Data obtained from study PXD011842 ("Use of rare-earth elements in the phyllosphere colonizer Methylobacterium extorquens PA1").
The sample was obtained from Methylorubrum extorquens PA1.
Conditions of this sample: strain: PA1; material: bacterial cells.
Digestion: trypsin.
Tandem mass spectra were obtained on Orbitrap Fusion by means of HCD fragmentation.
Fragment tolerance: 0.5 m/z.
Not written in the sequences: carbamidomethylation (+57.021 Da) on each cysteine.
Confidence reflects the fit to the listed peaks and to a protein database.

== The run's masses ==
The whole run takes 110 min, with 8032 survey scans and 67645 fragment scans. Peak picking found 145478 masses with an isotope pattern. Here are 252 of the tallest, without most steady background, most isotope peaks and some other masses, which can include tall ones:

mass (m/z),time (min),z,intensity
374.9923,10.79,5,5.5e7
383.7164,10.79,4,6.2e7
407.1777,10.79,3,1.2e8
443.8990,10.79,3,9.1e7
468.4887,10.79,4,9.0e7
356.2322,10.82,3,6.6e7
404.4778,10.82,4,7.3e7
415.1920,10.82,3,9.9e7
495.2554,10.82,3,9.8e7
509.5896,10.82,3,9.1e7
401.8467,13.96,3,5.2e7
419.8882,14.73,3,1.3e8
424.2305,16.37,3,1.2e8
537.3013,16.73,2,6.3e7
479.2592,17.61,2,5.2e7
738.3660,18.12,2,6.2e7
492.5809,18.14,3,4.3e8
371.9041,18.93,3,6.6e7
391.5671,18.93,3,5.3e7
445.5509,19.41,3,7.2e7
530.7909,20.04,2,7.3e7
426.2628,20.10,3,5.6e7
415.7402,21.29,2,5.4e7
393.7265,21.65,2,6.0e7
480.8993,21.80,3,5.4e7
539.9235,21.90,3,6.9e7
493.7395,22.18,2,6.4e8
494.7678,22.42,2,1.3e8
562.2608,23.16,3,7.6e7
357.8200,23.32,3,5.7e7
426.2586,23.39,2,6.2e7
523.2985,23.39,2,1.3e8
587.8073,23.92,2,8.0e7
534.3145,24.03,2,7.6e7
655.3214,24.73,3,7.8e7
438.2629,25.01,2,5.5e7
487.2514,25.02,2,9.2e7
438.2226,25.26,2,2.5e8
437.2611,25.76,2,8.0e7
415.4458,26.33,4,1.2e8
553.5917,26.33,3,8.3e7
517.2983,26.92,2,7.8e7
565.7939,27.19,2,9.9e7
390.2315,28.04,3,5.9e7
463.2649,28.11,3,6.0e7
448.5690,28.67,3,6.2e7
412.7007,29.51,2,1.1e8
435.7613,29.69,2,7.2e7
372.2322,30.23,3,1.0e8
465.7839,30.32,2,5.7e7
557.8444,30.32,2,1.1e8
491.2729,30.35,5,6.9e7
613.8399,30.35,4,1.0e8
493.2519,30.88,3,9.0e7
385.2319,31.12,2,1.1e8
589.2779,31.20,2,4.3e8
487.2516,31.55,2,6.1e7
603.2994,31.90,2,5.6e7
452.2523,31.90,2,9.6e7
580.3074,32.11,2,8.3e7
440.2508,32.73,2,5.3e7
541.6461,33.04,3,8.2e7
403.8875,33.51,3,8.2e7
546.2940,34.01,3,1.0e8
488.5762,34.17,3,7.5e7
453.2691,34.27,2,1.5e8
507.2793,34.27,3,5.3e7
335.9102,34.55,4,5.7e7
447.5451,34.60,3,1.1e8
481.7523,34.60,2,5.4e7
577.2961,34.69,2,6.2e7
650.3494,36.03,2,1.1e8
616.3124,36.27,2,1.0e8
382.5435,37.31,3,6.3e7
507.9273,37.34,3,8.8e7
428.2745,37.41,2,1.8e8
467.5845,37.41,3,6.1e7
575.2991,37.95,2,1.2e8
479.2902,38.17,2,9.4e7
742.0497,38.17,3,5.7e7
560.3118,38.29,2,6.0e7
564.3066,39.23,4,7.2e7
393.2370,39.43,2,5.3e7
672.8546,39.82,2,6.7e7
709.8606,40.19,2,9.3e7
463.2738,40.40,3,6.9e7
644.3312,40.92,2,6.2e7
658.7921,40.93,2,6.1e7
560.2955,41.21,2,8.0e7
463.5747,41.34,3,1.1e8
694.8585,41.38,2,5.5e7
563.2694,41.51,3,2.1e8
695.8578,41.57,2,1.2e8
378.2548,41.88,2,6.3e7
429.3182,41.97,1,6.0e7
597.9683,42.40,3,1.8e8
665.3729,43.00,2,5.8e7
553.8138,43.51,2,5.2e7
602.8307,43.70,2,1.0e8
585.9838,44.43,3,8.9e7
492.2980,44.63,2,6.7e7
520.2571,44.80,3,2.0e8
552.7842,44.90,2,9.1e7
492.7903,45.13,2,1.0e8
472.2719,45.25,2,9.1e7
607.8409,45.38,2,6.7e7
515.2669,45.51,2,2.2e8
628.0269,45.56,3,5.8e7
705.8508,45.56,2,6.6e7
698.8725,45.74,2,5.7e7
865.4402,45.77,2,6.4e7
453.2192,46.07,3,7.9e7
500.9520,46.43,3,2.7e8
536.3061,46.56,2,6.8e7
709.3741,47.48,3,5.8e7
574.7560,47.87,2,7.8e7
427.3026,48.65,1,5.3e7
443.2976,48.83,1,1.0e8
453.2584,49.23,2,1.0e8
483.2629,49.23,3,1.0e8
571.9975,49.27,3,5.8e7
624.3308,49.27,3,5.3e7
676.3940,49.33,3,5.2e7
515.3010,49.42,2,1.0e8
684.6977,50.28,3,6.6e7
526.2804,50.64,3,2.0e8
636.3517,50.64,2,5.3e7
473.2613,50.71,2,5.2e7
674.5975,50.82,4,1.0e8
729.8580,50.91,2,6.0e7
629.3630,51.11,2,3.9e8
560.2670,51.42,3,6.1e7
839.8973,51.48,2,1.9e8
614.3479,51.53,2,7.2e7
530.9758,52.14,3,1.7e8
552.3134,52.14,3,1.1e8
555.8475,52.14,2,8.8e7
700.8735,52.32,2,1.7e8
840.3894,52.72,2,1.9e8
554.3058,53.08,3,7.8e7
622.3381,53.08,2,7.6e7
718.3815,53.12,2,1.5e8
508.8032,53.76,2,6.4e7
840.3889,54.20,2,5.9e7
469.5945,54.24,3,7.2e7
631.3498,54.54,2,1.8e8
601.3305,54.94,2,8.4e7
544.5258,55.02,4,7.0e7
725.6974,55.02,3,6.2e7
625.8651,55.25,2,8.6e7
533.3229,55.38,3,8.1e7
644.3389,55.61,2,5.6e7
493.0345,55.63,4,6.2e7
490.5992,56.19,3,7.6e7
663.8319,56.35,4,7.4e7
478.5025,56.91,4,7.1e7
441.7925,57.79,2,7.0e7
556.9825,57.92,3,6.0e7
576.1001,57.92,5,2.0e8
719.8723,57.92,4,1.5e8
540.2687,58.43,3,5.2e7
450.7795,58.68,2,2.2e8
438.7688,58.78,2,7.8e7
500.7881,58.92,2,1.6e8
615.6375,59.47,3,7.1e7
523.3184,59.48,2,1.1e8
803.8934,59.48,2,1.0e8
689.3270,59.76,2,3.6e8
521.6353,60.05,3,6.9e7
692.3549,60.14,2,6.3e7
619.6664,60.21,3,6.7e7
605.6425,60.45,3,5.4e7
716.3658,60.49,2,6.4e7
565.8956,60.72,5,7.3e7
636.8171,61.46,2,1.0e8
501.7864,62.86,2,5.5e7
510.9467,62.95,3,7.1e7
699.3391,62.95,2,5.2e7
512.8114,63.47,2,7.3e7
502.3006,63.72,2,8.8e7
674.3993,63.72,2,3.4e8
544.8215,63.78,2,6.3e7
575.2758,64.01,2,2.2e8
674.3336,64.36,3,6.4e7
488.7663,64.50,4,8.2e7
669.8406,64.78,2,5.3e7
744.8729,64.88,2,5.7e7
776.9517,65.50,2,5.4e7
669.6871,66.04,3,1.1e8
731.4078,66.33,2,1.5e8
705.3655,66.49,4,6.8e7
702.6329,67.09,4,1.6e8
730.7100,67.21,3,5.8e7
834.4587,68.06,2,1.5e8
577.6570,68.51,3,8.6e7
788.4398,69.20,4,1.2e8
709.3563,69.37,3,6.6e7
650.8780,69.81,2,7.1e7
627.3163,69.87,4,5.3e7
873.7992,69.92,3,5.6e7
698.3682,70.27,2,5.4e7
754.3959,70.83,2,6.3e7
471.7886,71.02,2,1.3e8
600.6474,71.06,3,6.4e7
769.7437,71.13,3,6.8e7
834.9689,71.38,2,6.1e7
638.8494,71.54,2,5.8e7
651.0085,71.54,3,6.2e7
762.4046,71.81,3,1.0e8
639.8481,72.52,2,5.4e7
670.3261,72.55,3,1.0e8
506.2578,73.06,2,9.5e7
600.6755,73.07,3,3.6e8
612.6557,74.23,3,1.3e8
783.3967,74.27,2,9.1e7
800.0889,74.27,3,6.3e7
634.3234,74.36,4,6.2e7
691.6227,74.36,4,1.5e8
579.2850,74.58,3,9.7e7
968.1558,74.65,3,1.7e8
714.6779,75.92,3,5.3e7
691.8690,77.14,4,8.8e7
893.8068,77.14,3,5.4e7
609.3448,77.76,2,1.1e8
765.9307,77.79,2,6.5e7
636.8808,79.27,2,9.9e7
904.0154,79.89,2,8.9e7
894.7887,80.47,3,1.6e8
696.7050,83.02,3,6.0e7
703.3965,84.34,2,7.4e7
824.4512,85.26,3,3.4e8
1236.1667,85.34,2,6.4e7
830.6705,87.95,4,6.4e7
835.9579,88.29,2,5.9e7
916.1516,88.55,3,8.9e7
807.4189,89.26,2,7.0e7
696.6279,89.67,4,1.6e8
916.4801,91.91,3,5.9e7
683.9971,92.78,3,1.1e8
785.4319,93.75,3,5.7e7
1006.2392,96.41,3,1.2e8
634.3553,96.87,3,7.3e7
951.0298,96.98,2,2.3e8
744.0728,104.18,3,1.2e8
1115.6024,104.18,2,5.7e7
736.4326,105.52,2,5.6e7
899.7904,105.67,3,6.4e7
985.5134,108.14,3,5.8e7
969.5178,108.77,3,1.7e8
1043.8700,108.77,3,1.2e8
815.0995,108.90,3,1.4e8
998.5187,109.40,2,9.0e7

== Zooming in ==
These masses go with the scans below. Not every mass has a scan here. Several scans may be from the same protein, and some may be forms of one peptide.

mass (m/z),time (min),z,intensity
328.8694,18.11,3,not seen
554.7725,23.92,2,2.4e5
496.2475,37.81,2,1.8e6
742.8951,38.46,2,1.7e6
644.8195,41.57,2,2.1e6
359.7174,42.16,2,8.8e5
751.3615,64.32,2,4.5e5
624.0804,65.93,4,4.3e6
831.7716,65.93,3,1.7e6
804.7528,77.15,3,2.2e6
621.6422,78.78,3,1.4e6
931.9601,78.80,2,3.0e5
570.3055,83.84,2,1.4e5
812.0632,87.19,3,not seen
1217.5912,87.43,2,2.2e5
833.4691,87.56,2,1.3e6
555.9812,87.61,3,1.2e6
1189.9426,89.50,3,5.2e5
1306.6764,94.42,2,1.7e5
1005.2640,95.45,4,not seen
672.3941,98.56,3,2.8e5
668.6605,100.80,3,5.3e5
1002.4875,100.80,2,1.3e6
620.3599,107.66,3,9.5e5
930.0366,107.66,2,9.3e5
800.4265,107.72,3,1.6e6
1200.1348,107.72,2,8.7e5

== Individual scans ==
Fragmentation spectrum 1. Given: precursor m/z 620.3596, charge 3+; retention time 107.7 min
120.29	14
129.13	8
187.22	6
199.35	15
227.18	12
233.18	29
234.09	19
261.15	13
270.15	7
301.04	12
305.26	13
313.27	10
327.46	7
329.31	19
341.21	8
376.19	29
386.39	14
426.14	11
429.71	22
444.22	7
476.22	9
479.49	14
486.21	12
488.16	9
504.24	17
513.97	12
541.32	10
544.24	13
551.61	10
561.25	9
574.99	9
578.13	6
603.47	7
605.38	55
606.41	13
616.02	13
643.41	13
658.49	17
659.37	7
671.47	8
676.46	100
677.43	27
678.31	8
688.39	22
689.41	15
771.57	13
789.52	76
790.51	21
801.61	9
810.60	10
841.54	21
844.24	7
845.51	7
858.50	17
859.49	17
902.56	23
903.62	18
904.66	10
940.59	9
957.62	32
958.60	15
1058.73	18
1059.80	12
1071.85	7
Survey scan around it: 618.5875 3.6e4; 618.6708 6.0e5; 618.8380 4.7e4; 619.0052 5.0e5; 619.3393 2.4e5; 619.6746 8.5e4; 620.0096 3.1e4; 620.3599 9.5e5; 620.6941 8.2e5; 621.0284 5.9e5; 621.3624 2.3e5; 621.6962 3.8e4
Peak labels:
mz,ion
305.26,y3
504.24,y5
605.38,y6
676.46,y7
789.52,y8
902.56,y9
1058.73,y11
261.15,b2
688.39,b6
801.61,b7
858.50,b8
957.62,b9
479.49,b9 2+
129.13,y1-H2O
486.21,y5-H2O
841.54,b8-NH3
233.18,a2
376.19,y4 or b3
120.29,Imm-F
606.41,y6 13C
677.43,y7 13C
790.51,y8 13C
958.60,b9 13C
1059.80,y11 13C
Top hit: IFDVNVLGVLLATQAASK, confident, 99%
Source protein: SDR family oxidoreductase (KEC54_01210, A0AAX3WIH2, Methylorubrum extorquens)

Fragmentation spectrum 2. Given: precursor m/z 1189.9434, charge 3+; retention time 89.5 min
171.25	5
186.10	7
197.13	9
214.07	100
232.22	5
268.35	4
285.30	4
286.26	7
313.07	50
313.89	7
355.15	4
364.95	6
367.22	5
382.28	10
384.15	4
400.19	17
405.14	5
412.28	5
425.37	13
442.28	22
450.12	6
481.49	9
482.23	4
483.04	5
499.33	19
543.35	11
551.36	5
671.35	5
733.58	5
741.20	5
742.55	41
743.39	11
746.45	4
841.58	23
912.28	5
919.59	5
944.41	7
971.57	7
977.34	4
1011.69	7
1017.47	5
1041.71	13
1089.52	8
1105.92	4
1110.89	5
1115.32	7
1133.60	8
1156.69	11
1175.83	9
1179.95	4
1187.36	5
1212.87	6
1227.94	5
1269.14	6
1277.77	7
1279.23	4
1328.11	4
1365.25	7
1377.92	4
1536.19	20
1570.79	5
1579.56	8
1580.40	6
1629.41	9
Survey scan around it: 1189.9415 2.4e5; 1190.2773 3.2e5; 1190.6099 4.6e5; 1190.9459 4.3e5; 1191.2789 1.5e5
Peak labels:
mz,ion
232.22,y2
442.28,y4
543.35,y5
671.35,y6
742.55,y7
841.58,y8
1011.69,y10
1277.77,y26 2+
214.07,b2
313.07,b3
412.28,b4
499.33,b5
977.34,b20 2+
1279.23,b26 2+
425.37,y4-NH3
197.13,b2-NH3
482.23,b5-NH3
186.10,a2
285.30,a3
743.39,y7 13C
Top hit: VNVVSPGYVVTEGTHTAGIAGSEMEAGLVAQTPLGR, fairly confident, 90%
Source protein: SDR family oxidoreductase (KEC54_01210, A0AAX3WIH2, Methylorubrum extorquens)

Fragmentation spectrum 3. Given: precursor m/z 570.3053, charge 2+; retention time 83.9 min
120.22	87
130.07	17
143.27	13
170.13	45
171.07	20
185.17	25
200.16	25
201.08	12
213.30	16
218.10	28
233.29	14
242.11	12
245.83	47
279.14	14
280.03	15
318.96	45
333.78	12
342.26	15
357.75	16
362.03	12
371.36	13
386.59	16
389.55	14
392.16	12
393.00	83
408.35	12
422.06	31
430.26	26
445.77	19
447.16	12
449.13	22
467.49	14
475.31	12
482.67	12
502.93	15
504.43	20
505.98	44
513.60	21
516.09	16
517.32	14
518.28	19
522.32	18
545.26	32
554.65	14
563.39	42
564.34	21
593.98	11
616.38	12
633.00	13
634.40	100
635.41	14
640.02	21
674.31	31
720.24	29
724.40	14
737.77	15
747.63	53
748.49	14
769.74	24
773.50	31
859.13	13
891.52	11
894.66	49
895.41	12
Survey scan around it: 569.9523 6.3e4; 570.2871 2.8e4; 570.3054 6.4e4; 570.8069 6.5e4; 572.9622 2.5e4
Peak labels:
mz,ion
563.39,y5
634.40,y6
747.63,y7
894.66,y8
513.60,y9 2+
218.10,a2
393.00,b3 or y3
616.38,b6-H2O or y6-H2O
120.22,Imm-F
635.41,y6 13C
748.49,y7 13C
Top hit: NMFIAGLFAR, confident, 99%
Source protein: FAD-dependent oxidoreductase (BK022_00440, A0A1S1P5P6, Methylorubrum extorquens)

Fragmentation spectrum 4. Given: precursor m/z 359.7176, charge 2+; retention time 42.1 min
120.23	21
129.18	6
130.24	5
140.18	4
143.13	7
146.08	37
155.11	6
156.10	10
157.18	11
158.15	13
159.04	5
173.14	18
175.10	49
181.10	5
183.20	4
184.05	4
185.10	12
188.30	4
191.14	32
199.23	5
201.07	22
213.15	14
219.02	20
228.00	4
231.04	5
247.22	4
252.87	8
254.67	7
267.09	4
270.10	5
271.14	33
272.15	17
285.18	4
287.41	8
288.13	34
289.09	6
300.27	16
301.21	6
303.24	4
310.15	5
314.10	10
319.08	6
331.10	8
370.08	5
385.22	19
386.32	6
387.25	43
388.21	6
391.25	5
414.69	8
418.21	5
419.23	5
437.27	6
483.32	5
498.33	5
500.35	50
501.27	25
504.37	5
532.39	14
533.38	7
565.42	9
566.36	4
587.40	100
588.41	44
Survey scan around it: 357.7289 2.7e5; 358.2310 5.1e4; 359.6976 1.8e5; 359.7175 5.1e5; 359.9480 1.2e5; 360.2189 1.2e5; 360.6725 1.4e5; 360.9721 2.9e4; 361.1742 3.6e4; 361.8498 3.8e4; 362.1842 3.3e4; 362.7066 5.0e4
Peak labels: none made
Top hit: unknown

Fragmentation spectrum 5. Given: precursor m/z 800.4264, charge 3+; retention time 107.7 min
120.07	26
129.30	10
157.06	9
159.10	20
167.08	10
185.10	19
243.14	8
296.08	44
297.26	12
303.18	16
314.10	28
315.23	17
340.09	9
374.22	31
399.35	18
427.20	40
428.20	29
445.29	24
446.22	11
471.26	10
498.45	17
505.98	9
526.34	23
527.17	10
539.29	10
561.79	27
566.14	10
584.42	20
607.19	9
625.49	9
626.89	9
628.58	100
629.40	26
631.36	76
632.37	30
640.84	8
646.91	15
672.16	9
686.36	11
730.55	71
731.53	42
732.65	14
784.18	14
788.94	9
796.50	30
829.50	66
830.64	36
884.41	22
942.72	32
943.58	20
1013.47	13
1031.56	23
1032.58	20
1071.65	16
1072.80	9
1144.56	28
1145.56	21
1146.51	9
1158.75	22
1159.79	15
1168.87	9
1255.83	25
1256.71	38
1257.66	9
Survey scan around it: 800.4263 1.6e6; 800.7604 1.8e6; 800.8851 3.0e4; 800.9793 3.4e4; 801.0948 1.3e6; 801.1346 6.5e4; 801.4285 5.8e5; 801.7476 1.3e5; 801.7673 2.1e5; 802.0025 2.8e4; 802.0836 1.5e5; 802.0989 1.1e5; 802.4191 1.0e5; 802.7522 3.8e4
Peak labels:
mz,ion
303.18,y3
374.22,y4
445.29,y5
631.36,y6
730.55,y7
829.50,y8
942.72,y9
1071.65,y10
1158.75,y11
1255.83,y12
628.58,y12 2+
471.26,b5
584.42,b6
884.41,b10
1031.56,b11
1144.56,b12
427.20,y5-H2O
1013.47,b11-H2O or b20 2+
120.07,Imm-F
159.10,Imm-W
632.37,y6 13C
731.53,y7 13C
830.64,y8 13C
943.58,y9 13C
1072.80,y10 13C
1145.56,b12 13C
1159.79,y11 13C
Top hit: ADGVQLADGGFIPSELVVWAAGVK, confident, 99%
Source protein: FAD-dependent oxidoreductase (BK022_00440, A0A1S1P5P6, Methylorubrum extorquens)

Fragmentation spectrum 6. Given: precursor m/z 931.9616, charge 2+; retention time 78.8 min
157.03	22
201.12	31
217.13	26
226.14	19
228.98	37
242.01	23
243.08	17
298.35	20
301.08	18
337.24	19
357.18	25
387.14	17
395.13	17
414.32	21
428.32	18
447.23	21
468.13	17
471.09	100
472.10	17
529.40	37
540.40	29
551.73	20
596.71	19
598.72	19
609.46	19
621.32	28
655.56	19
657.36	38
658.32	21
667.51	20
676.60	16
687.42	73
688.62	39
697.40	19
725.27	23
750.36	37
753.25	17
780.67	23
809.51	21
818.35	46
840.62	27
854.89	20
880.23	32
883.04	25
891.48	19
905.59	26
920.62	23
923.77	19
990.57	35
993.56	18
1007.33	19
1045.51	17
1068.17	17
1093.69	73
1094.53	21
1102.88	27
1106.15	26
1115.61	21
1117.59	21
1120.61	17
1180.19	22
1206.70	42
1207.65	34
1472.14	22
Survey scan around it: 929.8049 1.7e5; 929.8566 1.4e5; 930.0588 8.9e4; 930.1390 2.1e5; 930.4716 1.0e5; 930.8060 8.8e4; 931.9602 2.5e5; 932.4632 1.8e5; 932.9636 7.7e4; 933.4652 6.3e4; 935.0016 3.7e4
Peak labels:
mz,ion
687.42,y5
818.35,y6
905.59,y7
1093.69,y9
1206.70,y10
228.98,b2
357.18,b3
471.09,b4
657.36,b5
1045.51,b9
753.25,b6-NH3
201.12,a2
472.10,b4 13C
658.32,b5 13C
688.62,y5 13C
1094.53,y9 13C
1207.65,y10 13C
Top hit: DIQNWISTSMPEWKK, confident, 99%
Source protein: 4-hydroxy-3-methylbut-2-en-1-yl diphosphate synthase (flavodoxin) (ispG, A0A2N9AUL0, Methylorubrum extorquens)

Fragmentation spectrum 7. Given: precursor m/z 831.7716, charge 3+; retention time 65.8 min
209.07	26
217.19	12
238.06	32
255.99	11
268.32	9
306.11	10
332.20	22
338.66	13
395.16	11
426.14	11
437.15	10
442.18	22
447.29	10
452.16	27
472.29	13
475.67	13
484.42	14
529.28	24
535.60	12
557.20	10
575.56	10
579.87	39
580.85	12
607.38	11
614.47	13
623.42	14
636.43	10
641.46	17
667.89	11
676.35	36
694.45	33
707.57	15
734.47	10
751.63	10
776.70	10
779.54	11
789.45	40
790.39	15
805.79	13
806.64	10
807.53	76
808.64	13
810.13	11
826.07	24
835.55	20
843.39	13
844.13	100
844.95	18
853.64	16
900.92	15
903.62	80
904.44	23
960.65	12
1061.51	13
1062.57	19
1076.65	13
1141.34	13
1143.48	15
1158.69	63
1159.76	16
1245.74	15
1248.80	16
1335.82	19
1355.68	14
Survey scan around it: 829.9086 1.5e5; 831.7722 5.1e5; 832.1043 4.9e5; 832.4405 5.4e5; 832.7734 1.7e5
Peak labels:
mz,ion
332.20,y3
447.29,y4
903.62,y8
1061.51,y10
1158.69,y11
579.87,y11 2+
1245.74,y12
623.42,y12 2+
844.13,y17 2+
900.92,y18 2+
1143.48,y23 2+
209.07,b2
437.15,b4
607.38,b6
694.45,b7
807.53,b8
1062.57,b11
1248.80,b13
1335.82,b14
306.11,b3-H2O
676.35,b7-H2O
751.63,b16-H2O 2+
779.54,a8
707.57,y6 or y14-H2O 2+
789.45,b8-H2O or y7-NH3
826.07,precursor-H2O 3+
808.64,b8 13C
1159.76,y11 13C
Top hit: HADIGISLPGTGESPSAPVFIDGKK, confident, 99%
Source protein: 4-hydroxy-3-methylbut-2-en-1-yl diphosphate synthase (flavodoxin) (ispG, A0A2N9AUL0, Methylorubrum extorquens)

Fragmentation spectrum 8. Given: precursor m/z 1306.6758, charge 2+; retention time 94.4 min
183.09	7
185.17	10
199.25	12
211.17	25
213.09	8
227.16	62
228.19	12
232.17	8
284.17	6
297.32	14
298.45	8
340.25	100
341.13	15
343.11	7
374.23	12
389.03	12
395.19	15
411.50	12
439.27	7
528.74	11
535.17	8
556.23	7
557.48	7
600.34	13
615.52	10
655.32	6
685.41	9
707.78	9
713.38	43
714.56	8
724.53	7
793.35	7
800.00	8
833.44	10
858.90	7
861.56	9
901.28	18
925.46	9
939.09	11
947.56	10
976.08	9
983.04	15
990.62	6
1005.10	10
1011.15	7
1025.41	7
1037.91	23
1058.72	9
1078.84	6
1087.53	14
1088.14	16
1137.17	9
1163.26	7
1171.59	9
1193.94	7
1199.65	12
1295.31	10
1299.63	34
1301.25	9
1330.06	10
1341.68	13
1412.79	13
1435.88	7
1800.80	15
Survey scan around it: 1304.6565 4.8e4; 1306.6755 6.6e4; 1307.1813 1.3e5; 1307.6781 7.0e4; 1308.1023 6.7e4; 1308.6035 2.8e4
Peak labels:
mz,ion
1199.65,y11
1341.68,y13
1412.79,y14
1800.80,y17
901.28,y17 2+
1087.53,y20 2+
1137.17,y21 2+
1193.94,y22 2+
227.16,b2
340.25,b3
439.27,b4
1037.91,b9
1078.84,y20-H2O 2+
199.25,a2
411.50,a4
Top hit: ILLVPLYPQYAAATSATACDQAFK, fairly confident, 90%
Source protein: Ferrochelatase (hemH, A0AAX3WL88, Methylorubrum extorquens)

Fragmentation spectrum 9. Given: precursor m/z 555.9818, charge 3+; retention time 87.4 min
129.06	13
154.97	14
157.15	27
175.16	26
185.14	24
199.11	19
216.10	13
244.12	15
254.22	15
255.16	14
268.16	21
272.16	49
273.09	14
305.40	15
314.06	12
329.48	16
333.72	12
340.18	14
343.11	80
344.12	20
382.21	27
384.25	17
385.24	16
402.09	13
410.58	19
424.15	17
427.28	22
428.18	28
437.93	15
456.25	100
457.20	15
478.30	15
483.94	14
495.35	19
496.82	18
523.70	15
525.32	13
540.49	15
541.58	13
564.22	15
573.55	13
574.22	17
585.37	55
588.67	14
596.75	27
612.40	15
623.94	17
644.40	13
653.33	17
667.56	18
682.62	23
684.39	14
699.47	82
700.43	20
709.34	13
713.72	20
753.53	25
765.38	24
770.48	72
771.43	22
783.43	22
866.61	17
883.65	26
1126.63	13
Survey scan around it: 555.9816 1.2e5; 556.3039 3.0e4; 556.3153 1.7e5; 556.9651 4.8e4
Peak labels:
mz,ion
175.16,y1
272.16,y2
456.25,y4
585.37,y5
699.47,y6
770.48,y7
883.65,y8
1126.63,y11
129.06,b2
427.28,b5
540.49,b6
684.39,b8
783.43,b9
157.15,y1-H2O
254.22,y2-H2O
333.72,b8-H2O 2+
343.11,y3 or b8 2+
457.20,y4 13C
700.43,y6 13C
771.43,y7 13C
Top hit: GALNAISGVLANELAPR, confident, 99%
Source protein: SDR family oxidoreductase (KEC54_01210, A0AAX3WIH2, Methylorubrum extorquens)

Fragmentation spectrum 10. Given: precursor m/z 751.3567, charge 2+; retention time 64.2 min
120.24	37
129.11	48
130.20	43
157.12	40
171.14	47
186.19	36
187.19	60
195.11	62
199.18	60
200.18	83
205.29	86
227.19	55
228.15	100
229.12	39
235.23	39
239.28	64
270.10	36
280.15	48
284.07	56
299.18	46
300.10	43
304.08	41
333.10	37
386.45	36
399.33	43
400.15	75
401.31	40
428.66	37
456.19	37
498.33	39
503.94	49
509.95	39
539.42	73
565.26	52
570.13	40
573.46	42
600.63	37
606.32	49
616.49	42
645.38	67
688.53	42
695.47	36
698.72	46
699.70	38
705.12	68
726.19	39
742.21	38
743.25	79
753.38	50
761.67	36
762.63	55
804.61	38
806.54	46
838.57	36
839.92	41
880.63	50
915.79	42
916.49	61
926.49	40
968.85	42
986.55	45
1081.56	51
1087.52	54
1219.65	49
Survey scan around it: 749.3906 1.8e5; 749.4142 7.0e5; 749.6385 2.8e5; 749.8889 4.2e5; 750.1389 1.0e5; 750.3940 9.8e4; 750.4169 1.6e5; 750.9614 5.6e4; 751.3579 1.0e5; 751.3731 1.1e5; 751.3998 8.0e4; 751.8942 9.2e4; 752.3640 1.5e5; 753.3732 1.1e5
Peak labels: none made
Top hit: unidentified

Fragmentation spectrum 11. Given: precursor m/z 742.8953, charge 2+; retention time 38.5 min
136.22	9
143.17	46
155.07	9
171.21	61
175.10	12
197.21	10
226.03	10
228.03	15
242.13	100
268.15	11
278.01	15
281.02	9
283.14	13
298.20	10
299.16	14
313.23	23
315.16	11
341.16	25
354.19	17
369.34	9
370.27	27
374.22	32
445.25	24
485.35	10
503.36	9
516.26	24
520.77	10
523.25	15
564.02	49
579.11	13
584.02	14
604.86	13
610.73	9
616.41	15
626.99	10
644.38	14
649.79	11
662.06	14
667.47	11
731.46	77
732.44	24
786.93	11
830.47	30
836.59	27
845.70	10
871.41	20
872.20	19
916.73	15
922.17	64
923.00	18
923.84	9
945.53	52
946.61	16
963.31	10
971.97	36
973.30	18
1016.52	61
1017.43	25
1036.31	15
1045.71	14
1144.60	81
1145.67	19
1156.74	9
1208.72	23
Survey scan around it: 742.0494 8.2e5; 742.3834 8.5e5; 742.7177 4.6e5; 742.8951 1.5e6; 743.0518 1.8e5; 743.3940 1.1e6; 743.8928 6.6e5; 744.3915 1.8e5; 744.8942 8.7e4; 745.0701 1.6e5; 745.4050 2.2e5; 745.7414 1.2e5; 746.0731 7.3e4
Peak labels:
mz,ion
175.10,y1
374.22,y3
445.25,y4
516.26,y5
644.38,y6
731.46,y7
830.47,y8
945.53,y9
1016.52,y10
1144.60,y11
171.21,b2
242.13,b3
341.16,b4
564.02,y11-H2O 2+
523.25,b6-NH3
143.17,a2
313.23,a4
732.44,y7 13C
946.61,y9 13C
1017.43,y10 13C
1145.67,y11 13C
Top hit: AVAVQADVSQAAQAR, confident, 99%
Source protein: a variant or close relative of SDR family oxidoreductase (KEC54_01210, A0AAX3WIH2, Methylorubrum extorquens)

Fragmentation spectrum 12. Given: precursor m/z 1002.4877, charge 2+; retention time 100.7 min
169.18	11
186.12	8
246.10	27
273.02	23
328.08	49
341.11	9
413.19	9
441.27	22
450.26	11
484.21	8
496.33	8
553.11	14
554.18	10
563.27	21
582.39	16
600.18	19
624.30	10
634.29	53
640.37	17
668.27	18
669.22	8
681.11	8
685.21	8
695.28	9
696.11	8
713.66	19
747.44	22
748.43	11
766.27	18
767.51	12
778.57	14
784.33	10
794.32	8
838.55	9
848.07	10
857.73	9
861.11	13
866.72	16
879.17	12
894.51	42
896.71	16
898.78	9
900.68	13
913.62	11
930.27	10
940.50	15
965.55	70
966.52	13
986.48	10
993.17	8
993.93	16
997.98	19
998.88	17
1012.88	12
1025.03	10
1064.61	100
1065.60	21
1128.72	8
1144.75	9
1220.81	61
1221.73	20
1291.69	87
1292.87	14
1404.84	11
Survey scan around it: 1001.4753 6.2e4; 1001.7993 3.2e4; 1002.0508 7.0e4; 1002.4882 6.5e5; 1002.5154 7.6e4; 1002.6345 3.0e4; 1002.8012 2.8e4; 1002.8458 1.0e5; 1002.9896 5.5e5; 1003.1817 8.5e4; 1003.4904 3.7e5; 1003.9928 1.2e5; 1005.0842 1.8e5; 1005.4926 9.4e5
Peak labels:
mz,ion
246.10,y2
563.27,y5
634.29,y6
747.44,y7
894.51,y8
965.55,y9
1064.61,y10
1220.81,y12
1291.69,y13
1404.84,y14
866.72,y17 2+
273.02,b3
600.18,b6
784.33,b8
940.50,b10
695.28,b7-H2O
582.39,y11 2+ or b6-H2O
748.43,y7 13C
966.52,y9 13C
1065.60,y10 13C
1221.73,y12 13C
1292.87,y13 13C
Top hit: SGQPDDIAGVVAFLASDDAR, confident, 99%
Source protein: SDR family oxidoreductase (KEC54_01210, A0AAX3WIH2, Methylorubrum extorquens)

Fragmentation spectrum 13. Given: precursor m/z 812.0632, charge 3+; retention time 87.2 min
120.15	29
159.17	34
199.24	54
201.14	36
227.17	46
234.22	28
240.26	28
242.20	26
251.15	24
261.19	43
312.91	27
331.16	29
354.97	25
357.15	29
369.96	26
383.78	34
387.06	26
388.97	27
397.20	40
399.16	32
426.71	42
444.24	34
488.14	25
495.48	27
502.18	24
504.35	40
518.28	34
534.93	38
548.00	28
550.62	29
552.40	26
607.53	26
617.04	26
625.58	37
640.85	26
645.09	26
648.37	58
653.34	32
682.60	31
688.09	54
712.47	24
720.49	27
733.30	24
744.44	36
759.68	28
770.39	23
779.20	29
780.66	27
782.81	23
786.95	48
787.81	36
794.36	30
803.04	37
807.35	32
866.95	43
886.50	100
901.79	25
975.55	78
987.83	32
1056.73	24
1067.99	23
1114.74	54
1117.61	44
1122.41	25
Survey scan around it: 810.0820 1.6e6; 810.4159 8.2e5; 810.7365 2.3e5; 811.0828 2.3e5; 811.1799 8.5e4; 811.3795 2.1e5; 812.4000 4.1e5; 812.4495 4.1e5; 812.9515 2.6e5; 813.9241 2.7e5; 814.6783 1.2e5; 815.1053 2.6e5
Peak labels:
mz,ion
234.22,y2
1117.61,y11
759.68,y15 2+
901.79,y18 2+
251.15,b2
504.35,b5
770.39,y8-NH3
387.06,b4-H2O
688.09,y7 or b14 2+
Top hit: SYPGVEGLNVAVMGCIVNGPGESK, fairly confident, 90%
Source protein: 4-hydroxy-3-methylbut-2-en-1-yl diphosphate synthase (flavodoxin) (ispG, A0A2N9AUL0, Methylorubrum extorquens)

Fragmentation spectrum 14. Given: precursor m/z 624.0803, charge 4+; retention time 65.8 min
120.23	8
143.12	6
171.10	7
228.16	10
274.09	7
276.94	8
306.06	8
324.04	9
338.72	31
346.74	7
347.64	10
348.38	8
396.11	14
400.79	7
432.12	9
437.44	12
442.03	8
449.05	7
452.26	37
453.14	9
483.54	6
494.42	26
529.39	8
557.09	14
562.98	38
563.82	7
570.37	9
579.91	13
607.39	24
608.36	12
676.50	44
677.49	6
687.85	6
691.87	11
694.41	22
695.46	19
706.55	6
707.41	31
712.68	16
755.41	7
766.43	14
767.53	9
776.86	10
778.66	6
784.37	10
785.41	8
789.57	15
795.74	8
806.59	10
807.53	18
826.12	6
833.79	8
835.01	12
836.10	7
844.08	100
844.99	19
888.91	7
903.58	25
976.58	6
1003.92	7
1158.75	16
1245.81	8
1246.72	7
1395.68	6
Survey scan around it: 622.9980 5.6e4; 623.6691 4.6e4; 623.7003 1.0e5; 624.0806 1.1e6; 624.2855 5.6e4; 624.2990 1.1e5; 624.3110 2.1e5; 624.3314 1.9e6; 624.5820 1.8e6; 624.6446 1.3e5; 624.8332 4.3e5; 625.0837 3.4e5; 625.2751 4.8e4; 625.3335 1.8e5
Same neutral mass as scan 7, in a different charge state and at about the same time. The peaks in common include that scan's b6, b7, b8, y8, y11, y11 2+, y12 and y17 2+.
Peak labels:
mz,ion
707.41,y6
806.59,y7
903.58,y8
452.26,y8 2+
1158.75,y11
579.91,y11 2+
1245.81,y12
687.85,y13 2+
844.08,y17 2+
562.98,y17 3+
494.42,b5
607.39,b6
694.41,b7
347.64,b7 2+
807.53,b8
835.01,y17-H2O 2+
676.50,b7-H2O
338.72,b7-H2O 2+
789.57,y7-NH3 or b8-H2O
120.23,Imm-F
608.36,b6 13C
677.49,b7-H2O 13C
1246.72,y12 13C
Top hit: HADIGISLPGTGESPSAPVFIDGKK, confident, 99%
Source protein: 4-hydroxy-3-methylbut-2-en-1-yl diphosphate synthase (flavodoxin) (ispG, A0A2N9AUL0, Methylorubrum extorquens)

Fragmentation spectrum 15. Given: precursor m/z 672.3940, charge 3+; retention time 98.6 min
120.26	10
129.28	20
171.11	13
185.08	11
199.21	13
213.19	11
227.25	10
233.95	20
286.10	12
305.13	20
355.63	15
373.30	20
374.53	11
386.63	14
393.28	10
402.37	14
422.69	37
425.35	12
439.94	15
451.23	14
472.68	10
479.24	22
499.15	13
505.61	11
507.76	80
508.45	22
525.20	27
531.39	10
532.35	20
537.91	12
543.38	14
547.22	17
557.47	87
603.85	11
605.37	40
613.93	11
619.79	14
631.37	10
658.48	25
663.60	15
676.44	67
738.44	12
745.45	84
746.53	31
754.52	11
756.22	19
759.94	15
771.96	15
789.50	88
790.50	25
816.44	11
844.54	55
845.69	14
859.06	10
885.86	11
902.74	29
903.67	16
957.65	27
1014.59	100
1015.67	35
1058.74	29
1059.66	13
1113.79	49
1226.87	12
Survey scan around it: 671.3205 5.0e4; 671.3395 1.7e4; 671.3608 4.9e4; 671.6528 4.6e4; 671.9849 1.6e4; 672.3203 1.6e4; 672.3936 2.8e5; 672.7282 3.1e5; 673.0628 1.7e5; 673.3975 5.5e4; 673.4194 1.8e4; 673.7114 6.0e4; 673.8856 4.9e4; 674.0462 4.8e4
Compared with scan 1, this peptide measures about 156.10 Da heavier. Shared peaks include scan 1's y3, y6, y7, y8 and y11. Shifted by that mass, divided by the ion's charge: that scan's b6 to 844.54 (b7 here), b7 to 957.65 (b8 here), b8 to 1014.59 (b9 here), b9 to 1113.79 (b10 here), b9 2+ to 557.47 (b10 2+ here).
Peak labels:
mz,ion
305.13,y3
605.37,y6
676.44,y7
789.50,y8
1058.74,y11
532.35,b4
631.37,b5
745.45,b6
373.30,b6 2+
844.54,b7
422.69,b7 2+
957.65,b8
479.24,b8 2+
1014.59,b9
507.76,b9 2+
1113.79,b10
557.47,b10 2+
1226.87,b11
613.93,b11 2+
120.26,Imm-F
746.53,b6 13C
790.50,y8 13C
845.69,b7 13C
1015.67,b9 13C
1059.66,y11 13C
Top hit: RIFDVNVLGVLLATQAASK, confident, 99%
Source protein: SDR family oxidoreductase (KEC54_01210, A0AAX3WIH2, Methylorubrum extorquens)

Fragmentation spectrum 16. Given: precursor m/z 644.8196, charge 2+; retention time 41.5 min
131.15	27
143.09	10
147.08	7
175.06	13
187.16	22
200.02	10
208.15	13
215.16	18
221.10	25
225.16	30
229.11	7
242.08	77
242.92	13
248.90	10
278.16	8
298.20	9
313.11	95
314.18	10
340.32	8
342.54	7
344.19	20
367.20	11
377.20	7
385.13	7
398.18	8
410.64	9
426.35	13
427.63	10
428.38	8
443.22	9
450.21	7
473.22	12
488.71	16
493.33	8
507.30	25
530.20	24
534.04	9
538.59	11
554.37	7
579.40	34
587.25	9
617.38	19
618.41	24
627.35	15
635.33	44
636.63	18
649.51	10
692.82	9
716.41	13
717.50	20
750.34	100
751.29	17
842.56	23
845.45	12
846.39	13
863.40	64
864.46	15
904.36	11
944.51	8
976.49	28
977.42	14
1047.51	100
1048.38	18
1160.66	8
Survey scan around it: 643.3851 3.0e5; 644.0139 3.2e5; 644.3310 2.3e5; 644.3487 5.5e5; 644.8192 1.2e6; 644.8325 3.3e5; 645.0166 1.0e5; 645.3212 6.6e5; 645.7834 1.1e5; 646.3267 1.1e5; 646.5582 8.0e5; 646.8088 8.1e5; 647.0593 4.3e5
Peak labels:
mz,ion
175.06,y1
450.21,y3
507.30,y4
635.33,y5
750.34,y6
863.40,y7
976.49,y8
1047.51,y9
242.08,b2
313.11,b3
426.35,b4
846.39,y7-NH3
579.40,y10-H2O 2+
225.16,b2-NH3
751.29,y6 13C
864.46,y7 13C
977.42,y8 13C
1048.38,y9 13C
Top hit: IQALLDQGCDR, confident, 99%
Source protein: Ferrochelatase (hemH, A0AAX3WL88, Methylorubrum extorquens)

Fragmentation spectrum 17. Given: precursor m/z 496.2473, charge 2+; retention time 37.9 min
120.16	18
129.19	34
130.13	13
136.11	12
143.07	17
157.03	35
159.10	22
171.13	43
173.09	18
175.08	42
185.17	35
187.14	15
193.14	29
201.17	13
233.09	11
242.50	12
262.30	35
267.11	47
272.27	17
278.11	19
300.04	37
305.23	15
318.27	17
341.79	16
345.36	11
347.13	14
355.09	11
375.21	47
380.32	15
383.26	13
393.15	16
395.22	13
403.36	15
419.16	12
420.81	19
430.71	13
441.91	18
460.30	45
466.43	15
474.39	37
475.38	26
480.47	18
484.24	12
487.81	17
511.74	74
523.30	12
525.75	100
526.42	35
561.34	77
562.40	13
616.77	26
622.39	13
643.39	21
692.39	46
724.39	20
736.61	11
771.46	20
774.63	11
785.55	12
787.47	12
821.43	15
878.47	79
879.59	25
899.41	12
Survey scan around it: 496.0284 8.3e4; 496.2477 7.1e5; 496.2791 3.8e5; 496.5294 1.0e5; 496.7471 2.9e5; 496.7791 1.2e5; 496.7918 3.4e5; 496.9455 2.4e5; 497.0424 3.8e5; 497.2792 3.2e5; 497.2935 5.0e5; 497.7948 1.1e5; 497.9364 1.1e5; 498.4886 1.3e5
Peak labels:
mz,ion
175.08,y1
403.36,y3
460.30,y4
561.34,y5
692.39,y6
821.43,y7
878.47,y8
171.13,b2
143.07,a2
562.40,y5 13C
879.59,y8 13C
Top hit: IGEMTGLDR, confident, 99%
Source protein: FAD-dependent oxidoreductase (BK022_00440, A0A1S1P5P6, Methylorubrum extorquens)

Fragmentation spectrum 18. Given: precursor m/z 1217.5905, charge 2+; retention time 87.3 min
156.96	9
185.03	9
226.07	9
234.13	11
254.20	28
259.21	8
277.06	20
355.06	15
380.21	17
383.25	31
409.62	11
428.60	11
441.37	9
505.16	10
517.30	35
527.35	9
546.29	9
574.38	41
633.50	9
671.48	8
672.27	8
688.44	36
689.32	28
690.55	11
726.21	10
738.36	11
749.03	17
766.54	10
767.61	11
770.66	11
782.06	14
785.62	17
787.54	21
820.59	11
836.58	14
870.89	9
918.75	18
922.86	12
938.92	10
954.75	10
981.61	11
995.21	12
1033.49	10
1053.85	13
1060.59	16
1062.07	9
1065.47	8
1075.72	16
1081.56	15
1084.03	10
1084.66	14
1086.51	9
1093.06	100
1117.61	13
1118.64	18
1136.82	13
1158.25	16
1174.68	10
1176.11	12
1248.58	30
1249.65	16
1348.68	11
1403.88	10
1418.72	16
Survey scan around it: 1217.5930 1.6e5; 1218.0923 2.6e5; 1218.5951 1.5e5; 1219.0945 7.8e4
Peak labels:
mz,ion
234.13,y2
517.30,y5
574.38,y6
688.44,y7
787.54,y8
1060.59,y10
1117.61,y11
1248.58,y12
1418.72,y14
633.50,b6
1249.65,y12 13C
Top hit: SYPGVEGLNVAVMGCIVNGPGESK, fairly confident, 90%
Source protein: 4-hydroxy-3-methylbut-2-en-1-yl diphosphate synthase (flavodoxin) (ispG, A0A2N9AUL0, Methylorubrum extorquens)

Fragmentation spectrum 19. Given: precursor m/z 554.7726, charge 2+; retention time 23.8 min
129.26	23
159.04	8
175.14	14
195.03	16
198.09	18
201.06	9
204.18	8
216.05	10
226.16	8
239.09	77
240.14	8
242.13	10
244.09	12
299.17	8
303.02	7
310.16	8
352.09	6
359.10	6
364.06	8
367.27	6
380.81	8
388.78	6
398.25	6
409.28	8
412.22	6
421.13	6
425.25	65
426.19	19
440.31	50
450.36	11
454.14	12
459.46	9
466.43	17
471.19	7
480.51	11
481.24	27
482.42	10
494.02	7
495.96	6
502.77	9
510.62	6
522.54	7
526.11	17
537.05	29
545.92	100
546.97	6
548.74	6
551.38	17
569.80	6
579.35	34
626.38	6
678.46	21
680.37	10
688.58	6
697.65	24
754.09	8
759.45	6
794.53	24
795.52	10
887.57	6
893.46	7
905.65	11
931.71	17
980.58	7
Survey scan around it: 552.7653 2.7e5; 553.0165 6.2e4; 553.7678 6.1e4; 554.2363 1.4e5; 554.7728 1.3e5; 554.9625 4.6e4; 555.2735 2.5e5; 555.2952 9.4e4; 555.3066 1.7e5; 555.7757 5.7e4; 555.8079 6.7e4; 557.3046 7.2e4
Peak labels:
mz,ion
175.14,y1
450.36,y3
551.38,y4
680.37,y5
794.53,y6
893.46,y7
980.58,y8
216.05,b2
388.78,y6-H2O 2+
198.09,b2-H2O
412.22,b4-NH3
545.92,precursor-H2O 2+
795.52,y6 13C
Top hit: QSVNETFQR, confident, 99%
Source protein: BLUF domain-containing protein (BK022_16095, A0A1S1P3U3, Methylorubrum extorquens)

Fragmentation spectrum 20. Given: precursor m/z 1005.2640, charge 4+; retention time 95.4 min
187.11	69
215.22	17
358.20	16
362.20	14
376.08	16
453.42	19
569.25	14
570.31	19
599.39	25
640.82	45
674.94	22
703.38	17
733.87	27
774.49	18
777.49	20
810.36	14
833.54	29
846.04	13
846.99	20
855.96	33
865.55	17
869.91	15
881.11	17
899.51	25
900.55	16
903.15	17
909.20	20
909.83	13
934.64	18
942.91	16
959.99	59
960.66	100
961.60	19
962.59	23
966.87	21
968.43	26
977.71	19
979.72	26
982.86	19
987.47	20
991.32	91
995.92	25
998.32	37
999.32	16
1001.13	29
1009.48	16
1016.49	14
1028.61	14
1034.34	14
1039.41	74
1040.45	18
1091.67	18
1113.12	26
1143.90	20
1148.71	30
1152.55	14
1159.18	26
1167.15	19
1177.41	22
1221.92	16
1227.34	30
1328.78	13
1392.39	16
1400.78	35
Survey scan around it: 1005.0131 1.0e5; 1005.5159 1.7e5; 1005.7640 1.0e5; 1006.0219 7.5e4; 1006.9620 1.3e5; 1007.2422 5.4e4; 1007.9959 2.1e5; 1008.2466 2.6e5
Peak labels:
mz,ion
960.66,y8
1328.78,y12
833.54,y15 2+
959.99,y18 2+
1039.41,y20 2+
1227.34,y23 2+
1034.34,y30 3+
215.22,b2
599.39,y5-NH3
899.51,b8-H2O
187.11,a2
900.55,b8-H2O 13C
961.60,y8 13C
Top hit: TIPYDTLIMAVGSTTNDFGTPGVAEHAIALDTKEQALR with an M+1 precursor, fairly confident, 85%
Source protein: FAD-dependent oxidoreductase (BK022_00440, A0A1S1P5P6, Methylorubrum extorquens)

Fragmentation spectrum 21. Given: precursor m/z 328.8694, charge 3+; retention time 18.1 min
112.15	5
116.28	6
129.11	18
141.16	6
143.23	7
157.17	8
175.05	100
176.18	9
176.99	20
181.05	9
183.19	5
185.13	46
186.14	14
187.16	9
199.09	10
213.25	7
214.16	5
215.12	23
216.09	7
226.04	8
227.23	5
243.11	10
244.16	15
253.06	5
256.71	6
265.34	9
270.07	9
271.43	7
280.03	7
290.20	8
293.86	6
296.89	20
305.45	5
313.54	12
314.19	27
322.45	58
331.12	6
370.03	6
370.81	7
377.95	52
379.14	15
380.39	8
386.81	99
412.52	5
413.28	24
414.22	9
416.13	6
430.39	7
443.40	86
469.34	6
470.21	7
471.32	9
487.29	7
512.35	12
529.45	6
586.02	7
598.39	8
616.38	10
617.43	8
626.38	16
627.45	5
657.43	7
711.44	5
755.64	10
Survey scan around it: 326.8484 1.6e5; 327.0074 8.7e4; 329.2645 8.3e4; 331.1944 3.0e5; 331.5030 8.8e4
Peak labels:
mz,ion
175.05,y1
331.12,y2
430.39,y3
529.45,y4
265.34,y4 2+
322.45,y5 2+
386.81,y6 2+
443.40,y7 2+
213.25,b2
413.28,y3-NH3
512.35,y4-NH3
377.95,y6-H2O 2+
185.13,a2
314.19,a3 or y2-NH3
414.22,y3-NH3 13C
Top hit: VIENVVRR, confident, 98%
Source protein: Ferrochelatase (hemH, A0AAX3WL88, Methylorubrum extorquens)

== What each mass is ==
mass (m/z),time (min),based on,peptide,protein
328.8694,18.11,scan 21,VIENVVRR,hemH
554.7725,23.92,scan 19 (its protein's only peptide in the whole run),QSVNETFQR,BLUF domain-containing protein (A0A1S1P3U3) (rests on one peptide)
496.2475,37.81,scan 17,IGEMTGLDR,FAD-dependent oxidoreductase (A0A1S1P5P6)
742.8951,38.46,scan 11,AVAVQADVSQAAQAR,a variant or close relative of SDR family oxidoreductase (A0AAX3WIH2)
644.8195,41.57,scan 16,IQALLDQGCDR,hemH
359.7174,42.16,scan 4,unknown,-
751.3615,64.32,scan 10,unknown,-
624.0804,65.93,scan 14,HADIGISLPGTGESPSAPVFIDGKK,ispG
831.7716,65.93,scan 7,HADIGISLPGTGESPSAPVFIDGKK,ispG
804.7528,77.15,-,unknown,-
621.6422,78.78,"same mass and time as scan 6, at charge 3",DIQNWISTSMPEWKK,ispG
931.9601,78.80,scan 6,DIQNWISTSMPEWKK,ispG
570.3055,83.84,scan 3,NMFIAGLFAR,FAD-dependent oxidoreductase (A0A1S1P5P6)
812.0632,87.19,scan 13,SYPGVEGLNVAVMGCIVNGPGESK,ispG
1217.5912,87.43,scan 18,SYPGVEGLNVAVMGCIVNGPGESK,ispG
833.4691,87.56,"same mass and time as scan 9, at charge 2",GALNAISGVLANELAPR,SDR family oxidoreductase (A0AAX3WIH2)
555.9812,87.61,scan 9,GALNAISGVLANELAPR,SDR family oxidoreductase (A0AAX3WIH2)
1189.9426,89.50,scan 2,VNVVSPGYVVTEGTHTAGIAGSEMEAGLVAQTPLGR,SDR family oxidoreductase (A0AAX3WIH2)
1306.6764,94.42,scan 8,ILLVPLYPQYAAATSATACDQAFK,hemH
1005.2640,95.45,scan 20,TIPYDTLIMAVGSTTNDFGTPGVAEHAIALDTKEQALR with an M+1 precursor,FAD-dependent oxidoreductase (A0A1S1P5P6)
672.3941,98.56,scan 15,RIFDVNVLGVLLATQAASK,SDR family oxidoreductase (A0AAX3WIH2)
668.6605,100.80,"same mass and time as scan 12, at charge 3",SGQPDDIAGVVAFLASDDAR,SDR family oxidoreductase (A0AAX3WIH2)
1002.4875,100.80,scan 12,SGQPDDIAGVVAFLASDDAR,SDR family oxidoreductase (A0AAX3WIH2)
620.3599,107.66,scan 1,IFDVNVLGVLLATQAASK,SDR family oxidoreductase (A0AAX3WIH2)
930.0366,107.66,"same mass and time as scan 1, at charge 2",IFDVNVLGVLLATQAASK,SDR family oxidoreductase (A0AAX3WIH2)
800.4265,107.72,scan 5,ADGVQLADGGFIPSELVVWAAGVK,FAD-dependent oxidoreductase (A0A1S1P5P6)
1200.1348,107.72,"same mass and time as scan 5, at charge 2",ADGVQLADGGFIPSELVVWAAGVK,FAD-dependent oxidoreductase (A0A1S1P5P6)

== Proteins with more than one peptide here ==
- Scans 1, 2, 9, 11, 12 and 15: 6 peptides of SDR family oxidoreductase (KEC54_01210, A0AAX3WIH2, Methylorubrum extorquens) or of its close relatives.
- Scans 3, 5, 17 and 20: 4 peptides of FAD-dependent oxidoreductase (BK022_00440, A0A1S1P5P6, Methylorubrum extorquens). These scans cover residues 86-94, 117-154, 262-285 and 394-403 of its 443 residues.
- Scans 6, 7, 13, 14 and 18: 3 peptides of 4-hydroxy-3-methylbut-2-en-1-yl diphosphate synthase (flavodoxin) (ispG, A0A2N9AUL0, Methylorubrum extorquens). These scans cover residues 345-408 of its 442 residues.
- Scans 8, 16 and 21: 3 peptides of Ferrochelatase (hemH, A0AAX3WL88, Methylorubrum extorquens). These scans cover residues 142-176 and 343-350 of its 356 residues.